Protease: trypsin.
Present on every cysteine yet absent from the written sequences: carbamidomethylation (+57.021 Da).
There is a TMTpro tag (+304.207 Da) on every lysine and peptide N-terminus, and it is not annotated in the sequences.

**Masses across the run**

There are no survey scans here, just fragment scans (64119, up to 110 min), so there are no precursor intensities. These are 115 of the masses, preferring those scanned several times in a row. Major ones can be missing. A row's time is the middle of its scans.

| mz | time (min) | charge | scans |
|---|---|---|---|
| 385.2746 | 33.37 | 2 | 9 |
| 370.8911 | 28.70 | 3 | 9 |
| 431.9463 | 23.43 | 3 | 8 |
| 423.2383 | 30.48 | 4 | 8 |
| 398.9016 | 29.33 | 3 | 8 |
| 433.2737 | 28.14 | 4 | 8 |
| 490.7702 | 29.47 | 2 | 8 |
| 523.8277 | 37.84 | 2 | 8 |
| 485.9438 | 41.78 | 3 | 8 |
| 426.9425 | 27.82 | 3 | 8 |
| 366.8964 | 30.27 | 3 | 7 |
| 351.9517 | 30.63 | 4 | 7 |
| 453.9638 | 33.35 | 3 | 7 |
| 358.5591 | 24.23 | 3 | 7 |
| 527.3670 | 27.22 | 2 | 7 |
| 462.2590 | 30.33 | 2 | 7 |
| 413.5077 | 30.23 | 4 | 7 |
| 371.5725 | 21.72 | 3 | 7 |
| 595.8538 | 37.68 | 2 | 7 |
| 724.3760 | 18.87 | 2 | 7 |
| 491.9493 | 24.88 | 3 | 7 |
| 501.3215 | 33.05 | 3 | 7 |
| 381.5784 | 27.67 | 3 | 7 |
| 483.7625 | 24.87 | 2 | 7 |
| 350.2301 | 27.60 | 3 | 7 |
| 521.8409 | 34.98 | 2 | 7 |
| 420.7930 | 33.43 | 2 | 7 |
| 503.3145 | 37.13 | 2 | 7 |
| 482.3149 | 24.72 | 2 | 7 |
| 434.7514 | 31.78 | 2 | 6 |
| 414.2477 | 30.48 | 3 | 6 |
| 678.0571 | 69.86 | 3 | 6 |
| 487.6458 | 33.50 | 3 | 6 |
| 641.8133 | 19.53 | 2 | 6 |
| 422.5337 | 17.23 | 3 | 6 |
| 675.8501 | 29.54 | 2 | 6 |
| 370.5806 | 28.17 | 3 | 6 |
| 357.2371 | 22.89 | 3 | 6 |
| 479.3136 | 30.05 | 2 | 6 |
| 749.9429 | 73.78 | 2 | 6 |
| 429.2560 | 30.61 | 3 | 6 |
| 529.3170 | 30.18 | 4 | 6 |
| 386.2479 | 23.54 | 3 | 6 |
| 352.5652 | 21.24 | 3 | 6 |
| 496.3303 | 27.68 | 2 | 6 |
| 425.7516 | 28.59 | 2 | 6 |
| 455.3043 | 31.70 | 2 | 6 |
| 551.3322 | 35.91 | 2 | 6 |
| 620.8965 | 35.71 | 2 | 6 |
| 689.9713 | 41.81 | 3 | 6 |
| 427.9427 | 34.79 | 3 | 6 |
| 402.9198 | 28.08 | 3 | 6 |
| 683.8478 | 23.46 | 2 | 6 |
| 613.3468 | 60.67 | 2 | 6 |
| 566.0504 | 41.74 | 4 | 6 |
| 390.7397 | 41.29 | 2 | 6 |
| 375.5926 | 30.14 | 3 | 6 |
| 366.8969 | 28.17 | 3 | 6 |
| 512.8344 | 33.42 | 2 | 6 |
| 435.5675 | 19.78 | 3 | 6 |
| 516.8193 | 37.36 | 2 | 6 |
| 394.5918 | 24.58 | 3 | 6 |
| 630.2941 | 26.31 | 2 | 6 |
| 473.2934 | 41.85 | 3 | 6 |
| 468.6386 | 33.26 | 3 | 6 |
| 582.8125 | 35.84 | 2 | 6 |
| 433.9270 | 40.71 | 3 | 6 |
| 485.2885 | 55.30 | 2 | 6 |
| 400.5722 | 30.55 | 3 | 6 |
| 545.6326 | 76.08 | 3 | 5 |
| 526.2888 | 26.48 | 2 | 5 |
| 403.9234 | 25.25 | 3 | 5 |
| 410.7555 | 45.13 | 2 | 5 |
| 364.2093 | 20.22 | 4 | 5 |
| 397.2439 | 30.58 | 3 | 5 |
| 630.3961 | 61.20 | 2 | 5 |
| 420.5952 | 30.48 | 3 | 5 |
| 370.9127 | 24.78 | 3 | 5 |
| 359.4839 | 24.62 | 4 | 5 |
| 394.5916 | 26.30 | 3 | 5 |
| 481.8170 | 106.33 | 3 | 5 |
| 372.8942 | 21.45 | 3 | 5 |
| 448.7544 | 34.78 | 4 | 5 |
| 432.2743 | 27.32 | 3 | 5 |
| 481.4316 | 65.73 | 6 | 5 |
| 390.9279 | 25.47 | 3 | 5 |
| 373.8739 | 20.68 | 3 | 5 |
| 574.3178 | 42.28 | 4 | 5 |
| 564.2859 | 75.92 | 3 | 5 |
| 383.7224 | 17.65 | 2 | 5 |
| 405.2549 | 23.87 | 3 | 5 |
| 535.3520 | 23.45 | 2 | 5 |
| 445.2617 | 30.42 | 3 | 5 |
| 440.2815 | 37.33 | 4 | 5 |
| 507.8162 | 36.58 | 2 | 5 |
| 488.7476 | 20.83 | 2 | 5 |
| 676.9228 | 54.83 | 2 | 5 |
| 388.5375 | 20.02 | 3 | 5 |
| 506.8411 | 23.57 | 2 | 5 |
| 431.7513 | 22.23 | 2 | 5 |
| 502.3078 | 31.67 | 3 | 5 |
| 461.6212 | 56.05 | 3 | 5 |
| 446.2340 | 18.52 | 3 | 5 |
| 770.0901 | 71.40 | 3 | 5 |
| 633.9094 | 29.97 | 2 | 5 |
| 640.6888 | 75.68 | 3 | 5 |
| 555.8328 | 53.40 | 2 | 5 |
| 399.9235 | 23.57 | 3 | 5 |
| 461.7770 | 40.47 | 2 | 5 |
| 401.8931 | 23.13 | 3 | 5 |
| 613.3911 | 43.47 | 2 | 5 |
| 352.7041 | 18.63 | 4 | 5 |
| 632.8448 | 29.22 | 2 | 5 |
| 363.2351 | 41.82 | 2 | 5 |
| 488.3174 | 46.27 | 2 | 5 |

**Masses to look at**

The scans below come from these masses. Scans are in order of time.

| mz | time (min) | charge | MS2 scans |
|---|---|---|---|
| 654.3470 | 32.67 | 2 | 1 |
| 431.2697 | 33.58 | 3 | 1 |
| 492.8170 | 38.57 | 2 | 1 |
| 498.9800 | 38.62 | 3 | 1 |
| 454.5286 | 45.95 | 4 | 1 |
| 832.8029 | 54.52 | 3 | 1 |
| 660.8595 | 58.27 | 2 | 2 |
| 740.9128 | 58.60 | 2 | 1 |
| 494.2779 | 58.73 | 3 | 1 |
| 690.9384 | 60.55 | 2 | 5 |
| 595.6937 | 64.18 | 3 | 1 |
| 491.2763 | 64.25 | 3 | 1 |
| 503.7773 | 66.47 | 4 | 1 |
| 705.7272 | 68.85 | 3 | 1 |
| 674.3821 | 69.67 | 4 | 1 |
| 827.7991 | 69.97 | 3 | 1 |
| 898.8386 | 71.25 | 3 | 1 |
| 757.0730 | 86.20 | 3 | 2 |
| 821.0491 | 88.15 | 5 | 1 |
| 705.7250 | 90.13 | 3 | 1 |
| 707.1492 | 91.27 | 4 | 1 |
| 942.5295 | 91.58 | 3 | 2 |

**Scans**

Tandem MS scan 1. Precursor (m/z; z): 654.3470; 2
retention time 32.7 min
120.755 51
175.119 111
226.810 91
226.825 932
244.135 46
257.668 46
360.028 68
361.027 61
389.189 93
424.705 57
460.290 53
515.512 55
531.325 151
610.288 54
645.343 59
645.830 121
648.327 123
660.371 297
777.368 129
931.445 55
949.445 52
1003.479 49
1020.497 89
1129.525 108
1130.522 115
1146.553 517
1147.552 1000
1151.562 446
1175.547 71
Peptide: NNDEATAIR [near certain]
Matched peaks:
* 660.37 = y(6)
* 531.33 = y(5)
* 777.37 = b(4)
* 648.33 = b(3)
* 645.83 = precursor-NH3 2+
* 175.12 = y(1)
* 1020.50 = b(7)
* 645.34 = precursor-H2O 2+
* 931.45 = b(6)-H2O
* 460.29 = y(4)
* 949.45 = b(6)
* 1003.48 = b(7)-NH3

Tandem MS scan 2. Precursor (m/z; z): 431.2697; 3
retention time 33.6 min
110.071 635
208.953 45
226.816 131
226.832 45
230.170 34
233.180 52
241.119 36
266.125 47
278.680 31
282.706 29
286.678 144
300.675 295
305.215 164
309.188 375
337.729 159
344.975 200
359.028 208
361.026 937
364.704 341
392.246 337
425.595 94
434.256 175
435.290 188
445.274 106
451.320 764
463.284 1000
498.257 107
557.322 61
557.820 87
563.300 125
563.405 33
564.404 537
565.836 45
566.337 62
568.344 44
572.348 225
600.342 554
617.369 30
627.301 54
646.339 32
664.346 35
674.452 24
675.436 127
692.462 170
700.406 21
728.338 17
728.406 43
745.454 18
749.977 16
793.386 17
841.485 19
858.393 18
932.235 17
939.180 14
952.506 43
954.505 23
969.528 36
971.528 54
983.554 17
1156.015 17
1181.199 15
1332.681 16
Peptide: no peptide assigned

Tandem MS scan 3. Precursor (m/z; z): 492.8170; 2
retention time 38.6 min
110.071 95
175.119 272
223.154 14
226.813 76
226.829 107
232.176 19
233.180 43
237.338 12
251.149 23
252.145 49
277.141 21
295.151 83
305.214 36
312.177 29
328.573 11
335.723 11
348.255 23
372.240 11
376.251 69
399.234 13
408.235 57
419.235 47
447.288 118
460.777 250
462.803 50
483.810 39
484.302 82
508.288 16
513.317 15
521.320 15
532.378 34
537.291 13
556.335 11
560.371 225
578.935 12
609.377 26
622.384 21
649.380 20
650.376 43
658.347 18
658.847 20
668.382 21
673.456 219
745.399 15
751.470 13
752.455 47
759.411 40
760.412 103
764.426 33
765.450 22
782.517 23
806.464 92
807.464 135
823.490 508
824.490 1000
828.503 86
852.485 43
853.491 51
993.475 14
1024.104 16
Peptide: unassigned

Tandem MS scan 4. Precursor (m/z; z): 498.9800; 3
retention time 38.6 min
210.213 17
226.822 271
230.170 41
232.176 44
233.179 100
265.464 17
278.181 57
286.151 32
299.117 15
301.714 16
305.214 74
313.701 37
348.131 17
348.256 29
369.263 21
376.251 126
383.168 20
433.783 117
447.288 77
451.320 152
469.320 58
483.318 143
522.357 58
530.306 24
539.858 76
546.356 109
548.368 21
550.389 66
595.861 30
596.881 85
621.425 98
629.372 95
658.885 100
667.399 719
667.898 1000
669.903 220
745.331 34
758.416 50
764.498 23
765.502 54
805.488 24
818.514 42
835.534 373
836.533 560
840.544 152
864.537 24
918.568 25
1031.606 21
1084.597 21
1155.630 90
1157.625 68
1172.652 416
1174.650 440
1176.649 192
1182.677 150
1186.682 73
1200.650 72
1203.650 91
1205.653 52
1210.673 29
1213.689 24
Peptide: KEVINQR [very likely]
Matched peaks:
* 483.32 = b(3) 2+
* 433.78 = b(2) 2+
* 629.37 = y(5)
* 596.88 = b(5) 2+
* 539.86 = b(4) 2+
* 305.21 = tag ion
* 758.42 = y(6)
* 286.15 = y(2)-NH3
* 530.31 = y(4)
* 369.26 = b(1) 2+

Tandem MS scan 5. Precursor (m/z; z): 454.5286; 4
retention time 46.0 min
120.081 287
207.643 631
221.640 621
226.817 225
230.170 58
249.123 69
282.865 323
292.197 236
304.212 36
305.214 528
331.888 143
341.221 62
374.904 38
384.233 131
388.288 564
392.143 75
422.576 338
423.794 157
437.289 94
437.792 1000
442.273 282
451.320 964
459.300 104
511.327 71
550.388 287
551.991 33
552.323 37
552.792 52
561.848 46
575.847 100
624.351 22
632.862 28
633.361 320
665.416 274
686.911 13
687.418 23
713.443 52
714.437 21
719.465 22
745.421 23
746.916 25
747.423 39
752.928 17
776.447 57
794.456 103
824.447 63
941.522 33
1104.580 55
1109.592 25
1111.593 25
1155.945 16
Peptide: HKFEDVK [near certain]
Matched peaks:
* 437.79 = b(2) 2+
* 451.32 = y(1)
* 221.64 = b(1) 2+
* 305.21 = tag ion
* 422.58 = b(5) 3+
* 633.36 = b(5) 2+
* 550.39 = y(2)
* 120.08 = imm. F
* 442.27 = b(1)
* 665.42 = y(3)
* 292.20 = b(2) 3+
* 384.23 = b(4) 3+
* 794.46 = y(4)
* 575.85 = b(4) 2+
* 392.14 = int. FED
* 511.33 = b(3) 2+
* 824.45 = int. KFED
* 341.22 = b(3) 3+
* 776.45 = y(4)-H2O
* 941.52 = y(5)
* 687.42 = y(6) 2+
* 624.35 = b(5)-H2O 2+

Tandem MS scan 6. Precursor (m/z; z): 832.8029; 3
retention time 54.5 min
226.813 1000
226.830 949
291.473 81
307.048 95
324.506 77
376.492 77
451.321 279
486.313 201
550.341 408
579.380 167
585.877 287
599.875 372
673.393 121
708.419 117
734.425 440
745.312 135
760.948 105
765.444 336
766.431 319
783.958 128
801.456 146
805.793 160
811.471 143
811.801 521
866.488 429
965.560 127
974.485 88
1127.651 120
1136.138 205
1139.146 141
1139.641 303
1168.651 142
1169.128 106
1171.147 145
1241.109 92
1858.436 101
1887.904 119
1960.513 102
Peptide: KYAQVM(ox)ADVTGEQK [near certain]
Matched peaks:
* 866.49 = y(5)
* 550.34 = b(4) 2+
* 599.88 = b(5) 2+
* 765.44 = y(4)
* 766.43 = b(8) 2+
* 451.32 = y(1)
* 486.31 = b(3) 2+
* 579.38 = y(2)
* 811.47 = precursor-CH4SO 3+
* 965.56 = y(6)
* 673.39 = b(6) 2+
* 708.42 = y(3)

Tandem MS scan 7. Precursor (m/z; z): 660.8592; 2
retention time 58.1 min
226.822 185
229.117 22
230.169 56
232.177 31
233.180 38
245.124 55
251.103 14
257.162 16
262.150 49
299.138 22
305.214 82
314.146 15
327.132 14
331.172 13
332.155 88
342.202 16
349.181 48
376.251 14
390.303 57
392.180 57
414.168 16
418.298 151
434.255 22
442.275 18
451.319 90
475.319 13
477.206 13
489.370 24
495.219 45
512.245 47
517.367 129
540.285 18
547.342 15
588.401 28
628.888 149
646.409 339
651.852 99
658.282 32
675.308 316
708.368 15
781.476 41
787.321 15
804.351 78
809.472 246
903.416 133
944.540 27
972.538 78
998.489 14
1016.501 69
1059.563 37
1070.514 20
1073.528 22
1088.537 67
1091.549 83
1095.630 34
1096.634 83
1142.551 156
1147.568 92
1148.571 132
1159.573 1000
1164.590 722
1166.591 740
Peptide: LVEYYSSR [near certain]
Matched peaks:
* 646.41 = b(3)
* 675.31 = y(5)
* 809.47 = b(4)
* 418.30 = b(1)
* 903.42 = y(7)
* 517.37 = b(2)
* 651.85 = precursor-H2O 2+
* 332.16 = y(3)-NH3
* 305.21 = tag ion
* 804.35 = y(6)
* 972.54 = b(5)
* 390.30 = a(1)
* 392.18 = int. VEY
* 245.12 = y(2)-NH3
* 262.15 = y(2)
* 349.18 = y(3)
* 512.25 = y(4)
* 495.22 = y(4)-NH3
* 781.48 = a(4)
* 1059.56 = b(6)
* 658.28 = y(5)-NH3
* 944.54 = a(5)
* 489.37 = a(2)
* 414.17 = int. YYS
* 787.32 = y(6)-NH3
* 331.17 = y(3)-H2O

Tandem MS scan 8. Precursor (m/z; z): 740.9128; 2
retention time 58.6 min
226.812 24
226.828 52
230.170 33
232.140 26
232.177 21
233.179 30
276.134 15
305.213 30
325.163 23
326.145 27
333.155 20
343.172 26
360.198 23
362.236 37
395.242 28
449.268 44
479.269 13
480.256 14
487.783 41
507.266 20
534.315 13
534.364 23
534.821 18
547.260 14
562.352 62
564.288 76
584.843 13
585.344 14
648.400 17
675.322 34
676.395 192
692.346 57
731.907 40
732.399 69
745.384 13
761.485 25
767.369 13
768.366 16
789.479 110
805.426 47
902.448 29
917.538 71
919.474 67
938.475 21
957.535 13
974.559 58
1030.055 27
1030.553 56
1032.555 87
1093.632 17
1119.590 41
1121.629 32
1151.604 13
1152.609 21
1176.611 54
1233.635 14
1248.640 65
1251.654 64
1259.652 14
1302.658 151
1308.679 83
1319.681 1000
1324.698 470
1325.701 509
Peptide: GSLNIQGFQGR [near certain]
Matched peaks:
* 676.40 = b(4)
* 789.48 = b(5)
* 1032.56 = y(9)
* 564.29 = y(5)
* 917.54 = b(6)
* 732.40 = precursor-NH3 2+
* 919.47 = y(8)
* 562.35 = b(3)
* 974.56 = b(7)
* 692.35 = y(6)
* 805.43 = y(7)
* 449.27 = b(2)
* 1119.59 = y(10)
* 731.91 = precursor-H2O 2+
* 362.24 = b(1)
* 675.32 = y(6)-NH3
* 1121.63 = b(8)
* 305.21 = tag ion
* 902.45 = y(8)-NH3
* 343.17 = y(3)-NH3
* 232.14 = y(2)
* 761.49 = a(5)
* 360.20 = y(3)
* 507.27 = y(4)
* 333.16 = int. QGF
* 1093.63 = a(8)
* 648.40 = a(4)
* 547.26 = y(5)-NH3
* 957.54 = b(7)-NH3

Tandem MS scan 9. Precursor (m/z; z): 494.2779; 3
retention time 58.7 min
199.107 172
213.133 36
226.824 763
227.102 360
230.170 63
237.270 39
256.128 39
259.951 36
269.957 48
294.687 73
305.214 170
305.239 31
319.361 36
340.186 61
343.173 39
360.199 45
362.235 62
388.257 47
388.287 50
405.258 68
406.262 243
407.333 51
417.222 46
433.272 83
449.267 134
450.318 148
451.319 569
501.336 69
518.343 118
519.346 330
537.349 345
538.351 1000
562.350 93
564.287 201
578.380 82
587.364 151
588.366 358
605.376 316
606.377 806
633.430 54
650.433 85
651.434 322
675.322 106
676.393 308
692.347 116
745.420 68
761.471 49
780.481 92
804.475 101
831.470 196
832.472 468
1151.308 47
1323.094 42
Same neutral mass as scan 8, at another charge and at about the same time. Shared peaks include that scan's b(1), b(2), b(3), b(4), y(3), y(5) and y(6).
Peptide: GSLNIQGFQGR [very likely]
Matched peaks:
* 676.39 = b(4)
* 564.29 = y(5)
* 305.21 = tag ion
* 449.27 = b(2)
* 692.35 = y(6)
* 675.32 = y(6)-NH3
* 562.35 = b(3)
* 362.24 = b(1)
* 360.20 = y(3)
* 343.17 = y(3)-NH3
Likely co-fragmented peptide: TLSPELSK/3 at m/z 494.97, with y(1) 451.32, b(2) 519.35, y(2) 538.35, b(3) 606.38, y(3) 651.43, y(4) 780.48, b(5) 832.47

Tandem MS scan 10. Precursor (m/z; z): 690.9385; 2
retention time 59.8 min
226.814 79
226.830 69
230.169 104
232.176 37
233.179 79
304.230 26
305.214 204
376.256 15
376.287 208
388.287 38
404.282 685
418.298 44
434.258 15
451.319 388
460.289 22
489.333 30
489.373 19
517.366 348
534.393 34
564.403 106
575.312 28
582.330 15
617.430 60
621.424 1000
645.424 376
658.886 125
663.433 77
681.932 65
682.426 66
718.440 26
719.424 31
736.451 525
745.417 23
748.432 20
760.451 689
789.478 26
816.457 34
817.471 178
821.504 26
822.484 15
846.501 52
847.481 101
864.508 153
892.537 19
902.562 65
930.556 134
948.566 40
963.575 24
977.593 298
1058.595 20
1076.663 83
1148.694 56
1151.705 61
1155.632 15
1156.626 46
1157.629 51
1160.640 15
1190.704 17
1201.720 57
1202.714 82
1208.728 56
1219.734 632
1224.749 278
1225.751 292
Peptide: VLQN(deam)GIK [near certain]
Matched peaks:
* 621.42 = y(3)
* 760.45 = b(4)
* 404.28 = b(1)
* 736.45 = y(4)
* 451.32 = y(1)
* 645.42 = b(3)
* 517.37 = b(2)
* 977.59 = y(6)
* 376.29 = a(1)
* 305.21 = tag ion
* 817.47 = b(5)
* 864.51 = y(5)
* 930.56 = b(6)
* 564.40 = y(2)
* 847.48 = y(5)-NH3
* 682.43 = precursor-NH3 2+
* 902.56 = a(6)
* 681.93 = precursor-H2O 2+
* 617.43 = a(3)
* 719.42 = y(4)-NH3
* 789.48 = a(5)
* 718.44 = y(4)-H2O
* 489.37 = a(2)

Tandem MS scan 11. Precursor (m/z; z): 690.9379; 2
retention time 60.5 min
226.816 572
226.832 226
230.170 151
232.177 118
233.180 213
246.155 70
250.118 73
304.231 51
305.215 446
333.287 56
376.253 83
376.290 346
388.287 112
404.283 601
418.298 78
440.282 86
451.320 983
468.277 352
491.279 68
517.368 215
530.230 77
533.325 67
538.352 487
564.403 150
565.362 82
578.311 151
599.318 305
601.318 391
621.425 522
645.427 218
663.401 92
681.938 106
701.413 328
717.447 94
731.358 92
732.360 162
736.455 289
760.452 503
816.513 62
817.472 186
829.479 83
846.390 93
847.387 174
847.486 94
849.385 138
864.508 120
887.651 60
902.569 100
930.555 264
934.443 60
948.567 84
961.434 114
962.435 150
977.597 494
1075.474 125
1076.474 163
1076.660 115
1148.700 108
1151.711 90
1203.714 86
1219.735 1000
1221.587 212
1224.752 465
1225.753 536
The same precursor as scan 10. Shared peaks include that scan's b(5), b(6), y(1), y(2), y(3), y(4), y(5) and y(6).
Peptide: VLQN(deam)GIK [near certain]
Matched peaks:
* 451.32 = y(1)
* 404.28 = b(1)
* 621.43 = y(3)
* 760.45 = b(4)
* 977.60 = y(6)
* 305.22 = tag ion
* 376.29 = a(1)
* 736.46 = y(4)
* 930.56 = b(6)
* 645.43 = b(3)
* 517.37 = b(2)
* 817.47 = b(5)
* 564.40 = y(2)
* 864.51 = y(5)
* 681.94 = precursor-H2O 2+
* 902.57 = a(6)
* 847.49 = y(5)-NH3

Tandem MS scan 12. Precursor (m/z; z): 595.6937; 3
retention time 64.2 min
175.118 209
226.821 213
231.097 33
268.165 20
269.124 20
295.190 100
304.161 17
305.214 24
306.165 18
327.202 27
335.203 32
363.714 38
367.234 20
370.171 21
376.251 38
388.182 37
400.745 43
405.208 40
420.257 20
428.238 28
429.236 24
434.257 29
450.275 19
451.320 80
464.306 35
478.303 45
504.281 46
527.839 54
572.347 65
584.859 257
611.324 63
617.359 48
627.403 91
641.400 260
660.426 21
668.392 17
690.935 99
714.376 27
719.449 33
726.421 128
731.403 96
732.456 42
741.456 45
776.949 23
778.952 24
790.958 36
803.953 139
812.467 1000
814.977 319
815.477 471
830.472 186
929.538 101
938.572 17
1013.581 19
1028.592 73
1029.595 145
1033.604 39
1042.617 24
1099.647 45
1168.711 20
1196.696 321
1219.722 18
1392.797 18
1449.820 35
Peptide: AGRPGLVVNLVTER [near certain]
Matched peaks:
* 812.47 = y(7)-H2O
* 1196.70 = y(11)
* 641.40 = b(10) 2+
* 584.86 = b(9) 2+
* 175.12 = y(1)
* 830.47 = y(7)
* 726.42 = b(5)-NH3
* 929.54 = y(8)
* 295.19 = b(3) 2+
* 690.94 = b(11) 2+
* 731.40 = y(6)
* 572.35 = b(3)-NH3
* 527.84 = b(8) 2+
* 617.36 = y(5)
* 504.28 = y(4)
* 741.46 = b(12) 2+
* 1099.65 = y(10)
* 478.30 = b(7) 2+
* 732.46 = b(12)-H2O 2+
* 405.21 = y(3)
* 376.25 = b(1)
* 363.71 = b(5)-NH3 2+
* 388.18 = y(3)-NH3
* 231.10 = int. TE
* 335.20 = b(4)-NH3 2+
* 327.20 = int. VNL
* 714.38 = y(6)-NH3
* 1042.62 = y(9)
* 305.21 = tag ion
* 420.26 = b(6)-NH3 2+
* 268.17 = int. PGL
* 1168.71 = b(9)
* 367.23 = int. PGLV
* 1392.80 = y(13)-NH3
* 668.39 = y(12)-NH3 2+
* 938.57 = b(7)-NH3
* 304.16 = y(2)

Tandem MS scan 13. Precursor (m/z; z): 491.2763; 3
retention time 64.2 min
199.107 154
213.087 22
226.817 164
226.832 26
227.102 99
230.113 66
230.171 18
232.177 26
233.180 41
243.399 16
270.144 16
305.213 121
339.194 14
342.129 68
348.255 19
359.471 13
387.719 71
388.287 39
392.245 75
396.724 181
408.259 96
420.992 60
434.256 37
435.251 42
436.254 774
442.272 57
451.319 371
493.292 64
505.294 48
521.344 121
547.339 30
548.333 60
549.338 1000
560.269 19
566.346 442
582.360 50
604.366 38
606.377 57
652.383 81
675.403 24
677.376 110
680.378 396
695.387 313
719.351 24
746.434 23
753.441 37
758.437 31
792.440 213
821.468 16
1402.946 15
Peptide: MLMPEDK [near certain]
Matched peaks:
* 549.34 = b(2)
* 436.25 = b(1)
* 566.35 = y(2)
* 680.38 = b(3)
* 451.32 = y(1)
* 695.39 = y(3)
* 792.44 = y(4)
* 396.72 = y(4) 2+
* 199.11 = int. PE-CO
* 305.21 = tag ion
* 521.34 = a(2)
* 677.38 = y(3)-H2O
* 227.10 = int. PE
* 408.26 = a(1)
* 652.38 = a(3)
* 387.72 = y(4)-H2O 2+
* 342.13 = int. PED
* 548.33 = y(2)-H2O
* 339.19 = y(3)-H2O 2+

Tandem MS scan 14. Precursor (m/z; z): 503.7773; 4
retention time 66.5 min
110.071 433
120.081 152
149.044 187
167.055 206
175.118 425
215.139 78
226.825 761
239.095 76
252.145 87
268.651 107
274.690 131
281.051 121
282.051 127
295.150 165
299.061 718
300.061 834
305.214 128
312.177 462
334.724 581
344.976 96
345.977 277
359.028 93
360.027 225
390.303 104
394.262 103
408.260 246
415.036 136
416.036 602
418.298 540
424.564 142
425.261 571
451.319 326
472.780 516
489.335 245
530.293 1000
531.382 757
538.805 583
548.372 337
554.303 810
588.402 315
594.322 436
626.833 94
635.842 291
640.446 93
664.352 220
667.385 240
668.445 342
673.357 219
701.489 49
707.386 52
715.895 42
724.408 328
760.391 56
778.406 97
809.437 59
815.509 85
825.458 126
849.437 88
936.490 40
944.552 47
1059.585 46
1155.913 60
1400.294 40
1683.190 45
Peptide: ILHFEDQTGLEIHR [near certain]
Matched peaks:
* 530.29 = b(6) 2+
* 554.30 = y(4)
* 531.38 = b(2)
* 334.72 = b(3) 2+
* 425.26 = y(3)
* 418.30 = b(1)
* 472.78 = b(5) 2+
* 312.18 = y(2)
* 594.32 = b(7) 2+
* 110.07 = imm. H
* 175.12 = y(1)
* 668.45 = b(3)
* 724.41 = y(6)
* 635.84 = b(8)-H2O 2+
* 408.26 = b(4) 2+
* 667.39 = y(5)
* 664.35 = b(9)-H2O 2+
* 673.36 = b(9) 2+
* 295.15 = y(2)-NH3
* 120.08 = imm. F
* 305.21 = tag ion
* 825.46 = y(7)
* 268.65 = y(4)-H2O 2+
* 390.30 = a(1)
* 640.45 = a(3)
* 815.51 = b(4)
* 707.39 = y(6)-NH3
* 944.55 = b(5)
* 1059.59 = b(6)
* 936.49 = y(8)-NH3

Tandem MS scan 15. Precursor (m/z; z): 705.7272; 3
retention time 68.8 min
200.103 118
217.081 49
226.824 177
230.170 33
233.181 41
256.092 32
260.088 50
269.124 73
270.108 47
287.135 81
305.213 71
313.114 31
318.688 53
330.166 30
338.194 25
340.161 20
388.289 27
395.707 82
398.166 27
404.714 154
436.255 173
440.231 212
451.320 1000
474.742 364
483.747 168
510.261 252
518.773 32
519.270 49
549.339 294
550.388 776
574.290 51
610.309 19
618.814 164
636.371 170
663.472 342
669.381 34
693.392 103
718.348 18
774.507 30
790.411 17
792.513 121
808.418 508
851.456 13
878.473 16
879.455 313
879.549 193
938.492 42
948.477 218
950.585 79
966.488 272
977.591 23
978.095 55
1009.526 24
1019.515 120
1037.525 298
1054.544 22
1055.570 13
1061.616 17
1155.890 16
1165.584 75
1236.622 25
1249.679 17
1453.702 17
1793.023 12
Peptide: MLSGDASAQASELVK [near certain]
Matched peaks:
* 451.32 = y(1)
* 550.39 = y(2)
* 808.42 = b(5)
* 663.47 = y(3)
* 879.46 = b(6)
* 1037.53 = b(8)
* 549.34 = b(2)
* 966.49 = b(7)
* 948.48 = b(7)-H2O
* 879.55 = y(5)
* 436.26 = b(1)
* 636.37 = b(3)
* 792.51 = y(4)
* 1019.52 = b(8)-H2O
* 200.10 = int. AQ
* 693.39 = b(4)
* 287.14 = int. SAQ
* 950.59 = y(6)
* 1165.58 = b(9)
* 269.12 = int. SAQ-H2O
* 305.21 = tag ion
* 260.09 = int. SGD
* 217.08 = int. SE
* 938.49 = a(7)
* 330.17 = int. SEL
* 774.51 = y(4)-H2O
* 1236.62 = b(10)
* 1009.53 = a(8)
* 1061.62 = y(7)-NH3
* 790.41 = b(5)-H2O
* 851.46 = a(6)

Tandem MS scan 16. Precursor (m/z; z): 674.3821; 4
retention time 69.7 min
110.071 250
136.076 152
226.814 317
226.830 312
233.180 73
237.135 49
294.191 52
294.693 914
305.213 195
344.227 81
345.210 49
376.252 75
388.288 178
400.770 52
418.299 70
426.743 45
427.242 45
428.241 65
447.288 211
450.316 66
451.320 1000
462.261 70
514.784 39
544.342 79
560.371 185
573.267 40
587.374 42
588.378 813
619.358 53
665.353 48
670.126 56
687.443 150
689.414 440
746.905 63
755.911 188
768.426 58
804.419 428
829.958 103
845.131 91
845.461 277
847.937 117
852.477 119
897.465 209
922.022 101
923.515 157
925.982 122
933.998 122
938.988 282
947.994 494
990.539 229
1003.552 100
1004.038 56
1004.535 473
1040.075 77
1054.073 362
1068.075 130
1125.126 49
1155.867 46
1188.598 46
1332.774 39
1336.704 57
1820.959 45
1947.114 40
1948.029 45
Peptide: AAIEYAIANDRDSVTLVHK [near certain]
Matched peaks:
* 451.32 = y(1)
* 294.69 = y(2) 2+
* 588.38 = y(2)
* 947.99 = b(15) 2+
* 1004.54 = b(16) 2+
* 689.41 = b(4)
* 804.42 = b(12) 2+
* 1054.07 = b(17) 2+
* 938.99 = b(15)-H2O 2+
* 110.07 = imm. H
* 447.29 = b(2)
* 897.47 = b(14) 2+
* 305.21 = tag ion
* 560.37 = b(3)
* 923.52 = b(6)
* 136.08 = imm. Y
* 687.44 = y(3)
* 1068.08 = y(16) 2+
* 852.48 = b(5)
* 847.94 = b(13) 2+
* 829.96 = y(12) 2+
* 922.02 = y(14) 2+
* 1003.55 = y(15) 2+
* 344.23 = y(3) 2+
* 544.34 = y(7) 2+
* 376.25 = b(1)
* 746.91 = b(11) 2+
* 1336.70 = b(10)
* 670.13 = precursor-NH3 4+
* 400.77 = y(4) 2+
* 237.14 = int. VH

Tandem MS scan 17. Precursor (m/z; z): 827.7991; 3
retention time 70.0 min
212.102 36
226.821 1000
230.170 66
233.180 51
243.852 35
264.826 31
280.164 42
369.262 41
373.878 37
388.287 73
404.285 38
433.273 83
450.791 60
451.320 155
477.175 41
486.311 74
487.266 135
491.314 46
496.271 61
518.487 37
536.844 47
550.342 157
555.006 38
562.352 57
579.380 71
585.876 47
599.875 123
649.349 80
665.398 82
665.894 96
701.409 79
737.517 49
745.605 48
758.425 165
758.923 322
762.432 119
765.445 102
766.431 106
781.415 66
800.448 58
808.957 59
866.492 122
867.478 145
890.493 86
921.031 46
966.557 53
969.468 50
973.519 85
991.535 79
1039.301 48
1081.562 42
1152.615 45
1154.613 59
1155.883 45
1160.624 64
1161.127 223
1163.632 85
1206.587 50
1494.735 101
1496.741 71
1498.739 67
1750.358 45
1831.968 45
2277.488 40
Peptide: unknown

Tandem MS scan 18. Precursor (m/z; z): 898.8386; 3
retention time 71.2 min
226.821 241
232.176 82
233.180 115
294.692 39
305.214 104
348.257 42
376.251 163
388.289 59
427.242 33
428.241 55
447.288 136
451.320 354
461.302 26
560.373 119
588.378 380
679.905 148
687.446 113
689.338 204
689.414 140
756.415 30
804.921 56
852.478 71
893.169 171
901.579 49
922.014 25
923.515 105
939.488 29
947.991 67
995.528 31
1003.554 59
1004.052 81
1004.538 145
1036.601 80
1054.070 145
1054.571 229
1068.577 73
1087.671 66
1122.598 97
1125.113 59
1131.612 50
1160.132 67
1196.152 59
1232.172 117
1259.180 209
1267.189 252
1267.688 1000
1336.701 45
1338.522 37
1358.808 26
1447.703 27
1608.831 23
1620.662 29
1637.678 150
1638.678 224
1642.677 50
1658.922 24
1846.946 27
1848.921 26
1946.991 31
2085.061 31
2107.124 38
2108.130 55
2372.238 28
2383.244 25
Same neutral mass as scan 16, in a different charge state, but 2 min later. Recurring here: that scan's b(16) 2+, b(17) 2+, y(1), y(2), y(2) 2+, y(3), y(14) 2+ and y(15) 2+.
Peptide: AAIEYAIANDRDSVTLVHK [near certain]
Matched peaks:
* 588.38 = y(2)
* 451.32 = y(1)
* 1054.57 = b(17) 2+ isotope
* 893.17 = precursor-NH3 3+
* 376.25 = b(1)
* 679.91 = y(9) 2+
* 1054.07 = b(17) 2+
* 1004.54 = b(16) 2+
* 689.41 = b(4)
* 447.29 = b(2)
* 560.37 = b(3)
* 687.45 = y(3)
* 923.52 = b(6)
* 305.21 = tag ion
* 1122.60 = b(18) 2+
* 1004.05 = y(15) 2+ isotope
* 1036.60 = b(7)
* 852.48 = b(5)
* 1160.13 = y(18) 2+
* 947.99 = b(15) 2+
* 1087.67 = y(7)
* 1003.55 = y(15) 2+
* 2108.13 = b(17) isotope
* 901.58 = y(5)
* 1336.70 = b(10)
* 348.26 = a(1)
* 294.69 = y(2) 2+
* 2107.12 = b(17)
* 995.53 = b(16)-H2O 2+
* 939.49 = b(15)-NH3 2+
* 1358.81 = y(9)
* 922.01 = y(14) 2+
* 1658.92 = y(12)

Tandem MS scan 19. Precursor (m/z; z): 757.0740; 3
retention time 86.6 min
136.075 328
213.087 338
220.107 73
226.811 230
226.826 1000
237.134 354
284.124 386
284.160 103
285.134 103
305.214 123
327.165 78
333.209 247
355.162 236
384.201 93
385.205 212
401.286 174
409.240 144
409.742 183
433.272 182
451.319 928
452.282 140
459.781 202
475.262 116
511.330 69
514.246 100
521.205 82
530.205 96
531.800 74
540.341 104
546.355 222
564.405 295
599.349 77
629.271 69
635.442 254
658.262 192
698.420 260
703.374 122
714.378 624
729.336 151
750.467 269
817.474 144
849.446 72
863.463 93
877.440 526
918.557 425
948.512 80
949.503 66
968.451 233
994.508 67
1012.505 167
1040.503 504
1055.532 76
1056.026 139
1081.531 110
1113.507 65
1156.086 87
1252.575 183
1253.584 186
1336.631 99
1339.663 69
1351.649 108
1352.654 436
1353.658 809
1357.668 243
Peptide: no confident match

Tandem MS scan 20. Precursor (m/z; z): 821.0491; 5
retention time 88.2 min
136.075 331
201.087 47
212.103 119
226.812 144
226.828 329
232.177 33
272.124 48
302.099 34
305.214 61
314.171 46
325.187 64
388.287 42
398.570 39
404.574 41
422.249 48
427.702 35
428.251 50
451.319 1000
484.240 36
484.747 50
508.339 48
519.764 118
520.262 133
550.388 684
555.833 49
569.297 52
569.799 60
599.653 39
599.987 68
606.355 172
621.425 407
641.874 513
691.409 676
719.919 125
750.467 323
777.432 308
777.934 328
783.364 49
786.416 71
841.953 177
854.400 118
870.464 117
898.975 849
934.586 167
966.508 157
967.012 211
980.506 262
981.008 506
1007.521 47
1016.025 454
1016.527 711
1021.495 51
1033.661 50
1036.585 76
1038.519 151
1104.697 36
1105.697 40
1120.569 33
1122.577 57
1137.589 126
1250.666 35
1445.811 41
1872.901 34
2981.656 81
Peptide: AKGMNTAVGDEGGYAPNLGSNAEALAVIAEAVK [near certain]
Matched peaks:
* 451.32 = y(1)
* 898.98 = b(13) 2+
* 1016.53 = b(15) 2+ isotope
* 550.39 = y(2)
* 691.41 = b(8) 2+
* 641.87 = b(7) 2+
* 981.01 = b(14) 2+ isotope
* 1016.03 = b(15) 2+
* 621.43 = y(3)
* 136.08 = imm. Y
* 777.93 = b(10) 2+ isotope
* 750.47 = y(4)
* 777.43 = b(10) 2+
* 980.51 = b(14) 2+
* 841.95 = b(11) 2+
* 606.36 = b(6) 2+
* 934.59 = y(6)
* 719.92 = b(9) 2+
* 212.10 = int. PN
* 870.46 = b(12) 2+
* 325.19 = int. PNL
* 305.21 = tag ion
* 1033.66 = y(7)
* 555.83 = b(5) 2+
* 272.12 = int. VGD
* 1007.52 = b(15)-NH3 2+
* 201.09 = int. AE
* 314.17 = int. EAL
* 1105.70 = y(8) isotope
* 1104.70 = y(8)
* 302.10 = int. GDE

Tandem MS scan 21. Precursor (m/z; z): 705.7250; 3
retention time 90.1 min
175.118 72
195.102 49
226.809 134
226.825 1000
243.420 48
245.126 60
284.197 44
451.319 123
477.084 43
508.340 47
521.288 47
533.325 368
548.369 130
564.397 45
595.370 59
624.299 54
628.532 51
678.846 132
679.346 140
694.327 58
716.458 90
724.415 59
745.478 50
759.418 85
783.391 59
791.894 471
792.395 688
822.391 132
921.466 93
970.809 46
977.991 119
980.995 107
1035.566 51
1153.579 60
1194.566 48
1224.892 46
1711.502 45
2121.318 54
Peptide: SEWDVLPFLESGK [very likely]
Matched peaks:
* 822.39 = b(4)
* 451.32 = y(1)
* 921.47 = b(5)
* 595.37 = y(3)
* 724.42 = y(4)
* 508.34 = y(2)
* 521.29 = b(2)

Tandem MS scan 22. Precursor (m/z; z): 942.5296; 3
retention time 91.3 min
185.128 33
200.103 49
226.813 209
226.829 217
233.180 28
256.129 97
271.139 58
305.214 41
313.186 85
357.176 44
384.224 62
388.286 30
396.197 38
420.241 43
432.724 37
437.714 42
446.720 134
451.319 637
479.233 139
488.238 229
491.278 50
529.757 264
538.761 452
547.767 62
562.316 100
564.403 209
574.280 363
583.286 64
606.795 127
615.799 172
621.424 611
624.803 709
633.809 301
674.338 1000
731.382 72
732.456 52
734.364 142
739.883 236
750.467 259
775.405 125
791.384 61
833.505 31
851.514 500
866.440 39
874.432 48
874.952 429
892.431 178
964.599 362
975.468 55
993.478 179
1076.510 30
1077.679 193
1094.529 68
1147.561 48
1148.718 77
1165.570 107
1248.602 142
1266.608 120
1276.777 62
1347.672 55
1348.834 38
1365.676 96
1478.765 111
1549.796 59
Peptide: DAAGDGTTTATVLAQAIITEGLK [near certain]
Matched peaks:
* 451.32 = y(1)
* 621.42 = y(3)
* 851.51 = y(5)
* 964.60 = y(6)
* 750.47 = y(4)
* 564.40 = y(2)
* 1077.68 = y(7)
* 993.48 = b(8)
* 892.43 = b(7)
* 734.36 = b(5)
* 1248.60 = b(11)-H2O
* 1266.61 = b(11)
* 1478.77 = b(13)
* 1165.57 = b(10)
* 562.32 = b(3)
* 1365.68 = b(12)
* 313.19 = int. LAQ
* 1148.72 = y(8)
* 1094.53 = b(9)
* 1276.78 = y(9)
* 384.22 = int. LAQA
* 791.38 = b(6)
* 1549.80 = b(14)
* 271.14 = int. AQA
* 1347.67 = b(12)-H2O
* 975.47 = b(8)-H2O
* 732.46 = y(4)-H2O
* 491.28 = b(2)
* 200.10 = int. AQ
* 1147.56 = b(10)-H2O
* 420.24 = b(1)
* 305.21 = tag ion
* 185.13 = int. LA
* 833.51 = y(5)-H2O
* 1076.51 = b(9)-H2O

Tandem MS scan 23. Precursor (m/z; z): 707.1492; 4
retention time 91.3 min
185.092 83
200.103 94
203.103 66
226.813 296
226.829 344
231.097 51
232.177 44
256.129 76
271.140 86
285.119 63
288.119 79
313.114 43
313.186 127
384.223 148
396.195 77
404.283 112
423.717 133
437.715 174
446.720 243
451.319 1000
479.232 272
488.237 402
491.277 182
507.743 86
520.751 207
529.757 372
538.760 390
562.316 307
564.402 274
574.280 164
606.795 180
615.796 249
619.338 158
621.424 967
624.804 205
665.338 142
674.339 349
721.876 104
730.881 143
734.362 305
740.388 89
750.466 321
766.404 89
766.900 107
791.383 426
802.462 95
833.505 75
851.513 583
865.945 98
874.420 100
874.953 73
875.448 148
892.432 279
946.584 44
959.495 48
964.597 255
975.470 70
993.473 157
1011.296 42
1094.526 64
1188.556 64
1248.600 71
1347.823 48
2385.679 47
Same neutral mass as scan 22, in a different charge state and at about the same time. Recurring here: scan 22's b(8), b(9), y(1), y(2), y(3), y(4), y(5) and y(6).
Peptide: DAAGDGTTTATVLAQAIITEGLK [near certain]
Matched peaks:
* 451.32 = y(1)
* 621.42 = y(3)
* 851.51 = y(5)
* 791.38 = b(6)
* 750.47 = y(4)
* 562.32 = b(3)
* 734.36 = b(5)
* 892.43 = b(7)
* 564.40 = y(2)
* 964.60 = y(6)
* 491.28 = b(2)
* 619.34 = b(4)
* 993.47 = b(8)
* 384.22 = int. LAQA
* 313.19 = int. LAQ
* 874.42 = b(7)-H2O
* 200.10 = int. AQ
* 271.14 = int. AQA
* 185.09 = int. TT-H2O
* 288.12 = int. TEG
* 833.51 = y(5)-H2O
* 1248.60 = b(11)-H2O
* 975.47 = b(8)-H2O
* 203.10 = int. TT
* 1094.53 = b(9)
* 231.10 = int. TE
* 1347.82 = y(10)
* 946.58 = y(6)-H2O

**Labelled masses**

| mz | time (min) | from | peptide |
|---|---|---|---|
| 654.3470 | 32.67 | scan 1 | NNDEATAIR |
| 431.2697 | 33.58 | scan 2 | not assigned |
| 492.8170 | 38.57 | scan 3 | not assigned |
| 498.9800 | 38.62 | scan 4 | KEVINQR |
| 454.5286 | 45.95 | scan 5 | HKFEDVK |
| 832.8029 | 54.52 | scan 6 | KYAQVM(ox)ADVTGEQK |
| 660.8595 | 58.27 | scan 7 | LVEYYSSR |
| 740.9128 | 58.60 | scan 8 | GSLNIQGFQGR |
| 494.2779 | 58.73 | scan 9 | GSLNIQGFQGR |
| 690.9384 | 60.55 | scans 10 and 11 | VLQN(deam)GIK |
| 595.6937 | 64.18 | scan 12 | AGRPGLVVNLVTER |
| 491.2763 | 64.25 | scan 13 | MLMPEDK |
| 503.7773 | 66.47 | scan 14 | ILHFEDQTGLEIHR |
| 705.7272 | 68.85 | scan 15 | MLSGDASAQASELVK |
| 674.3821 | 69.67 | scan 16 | AAIEYAIANDRDSVTLVHK |
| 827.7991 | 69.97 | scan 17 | not assigned |
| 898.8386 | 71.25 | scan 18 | AAIEYAIANDRDSVTLVHK |
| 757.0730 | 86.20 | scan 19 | not assigned |
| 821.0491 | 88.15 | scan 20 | AKGMNTAVGDEGGYAPNLGSNAEALAVIAEAVK |
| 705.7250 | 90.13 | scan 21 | SEWDVLPFLESGK |
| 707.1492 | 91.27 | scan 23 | DAAGDGTTTATVLAQAIITEGLK |
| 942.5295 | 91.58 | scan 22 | DAAGDGTTTATVLAQAIITEGLK |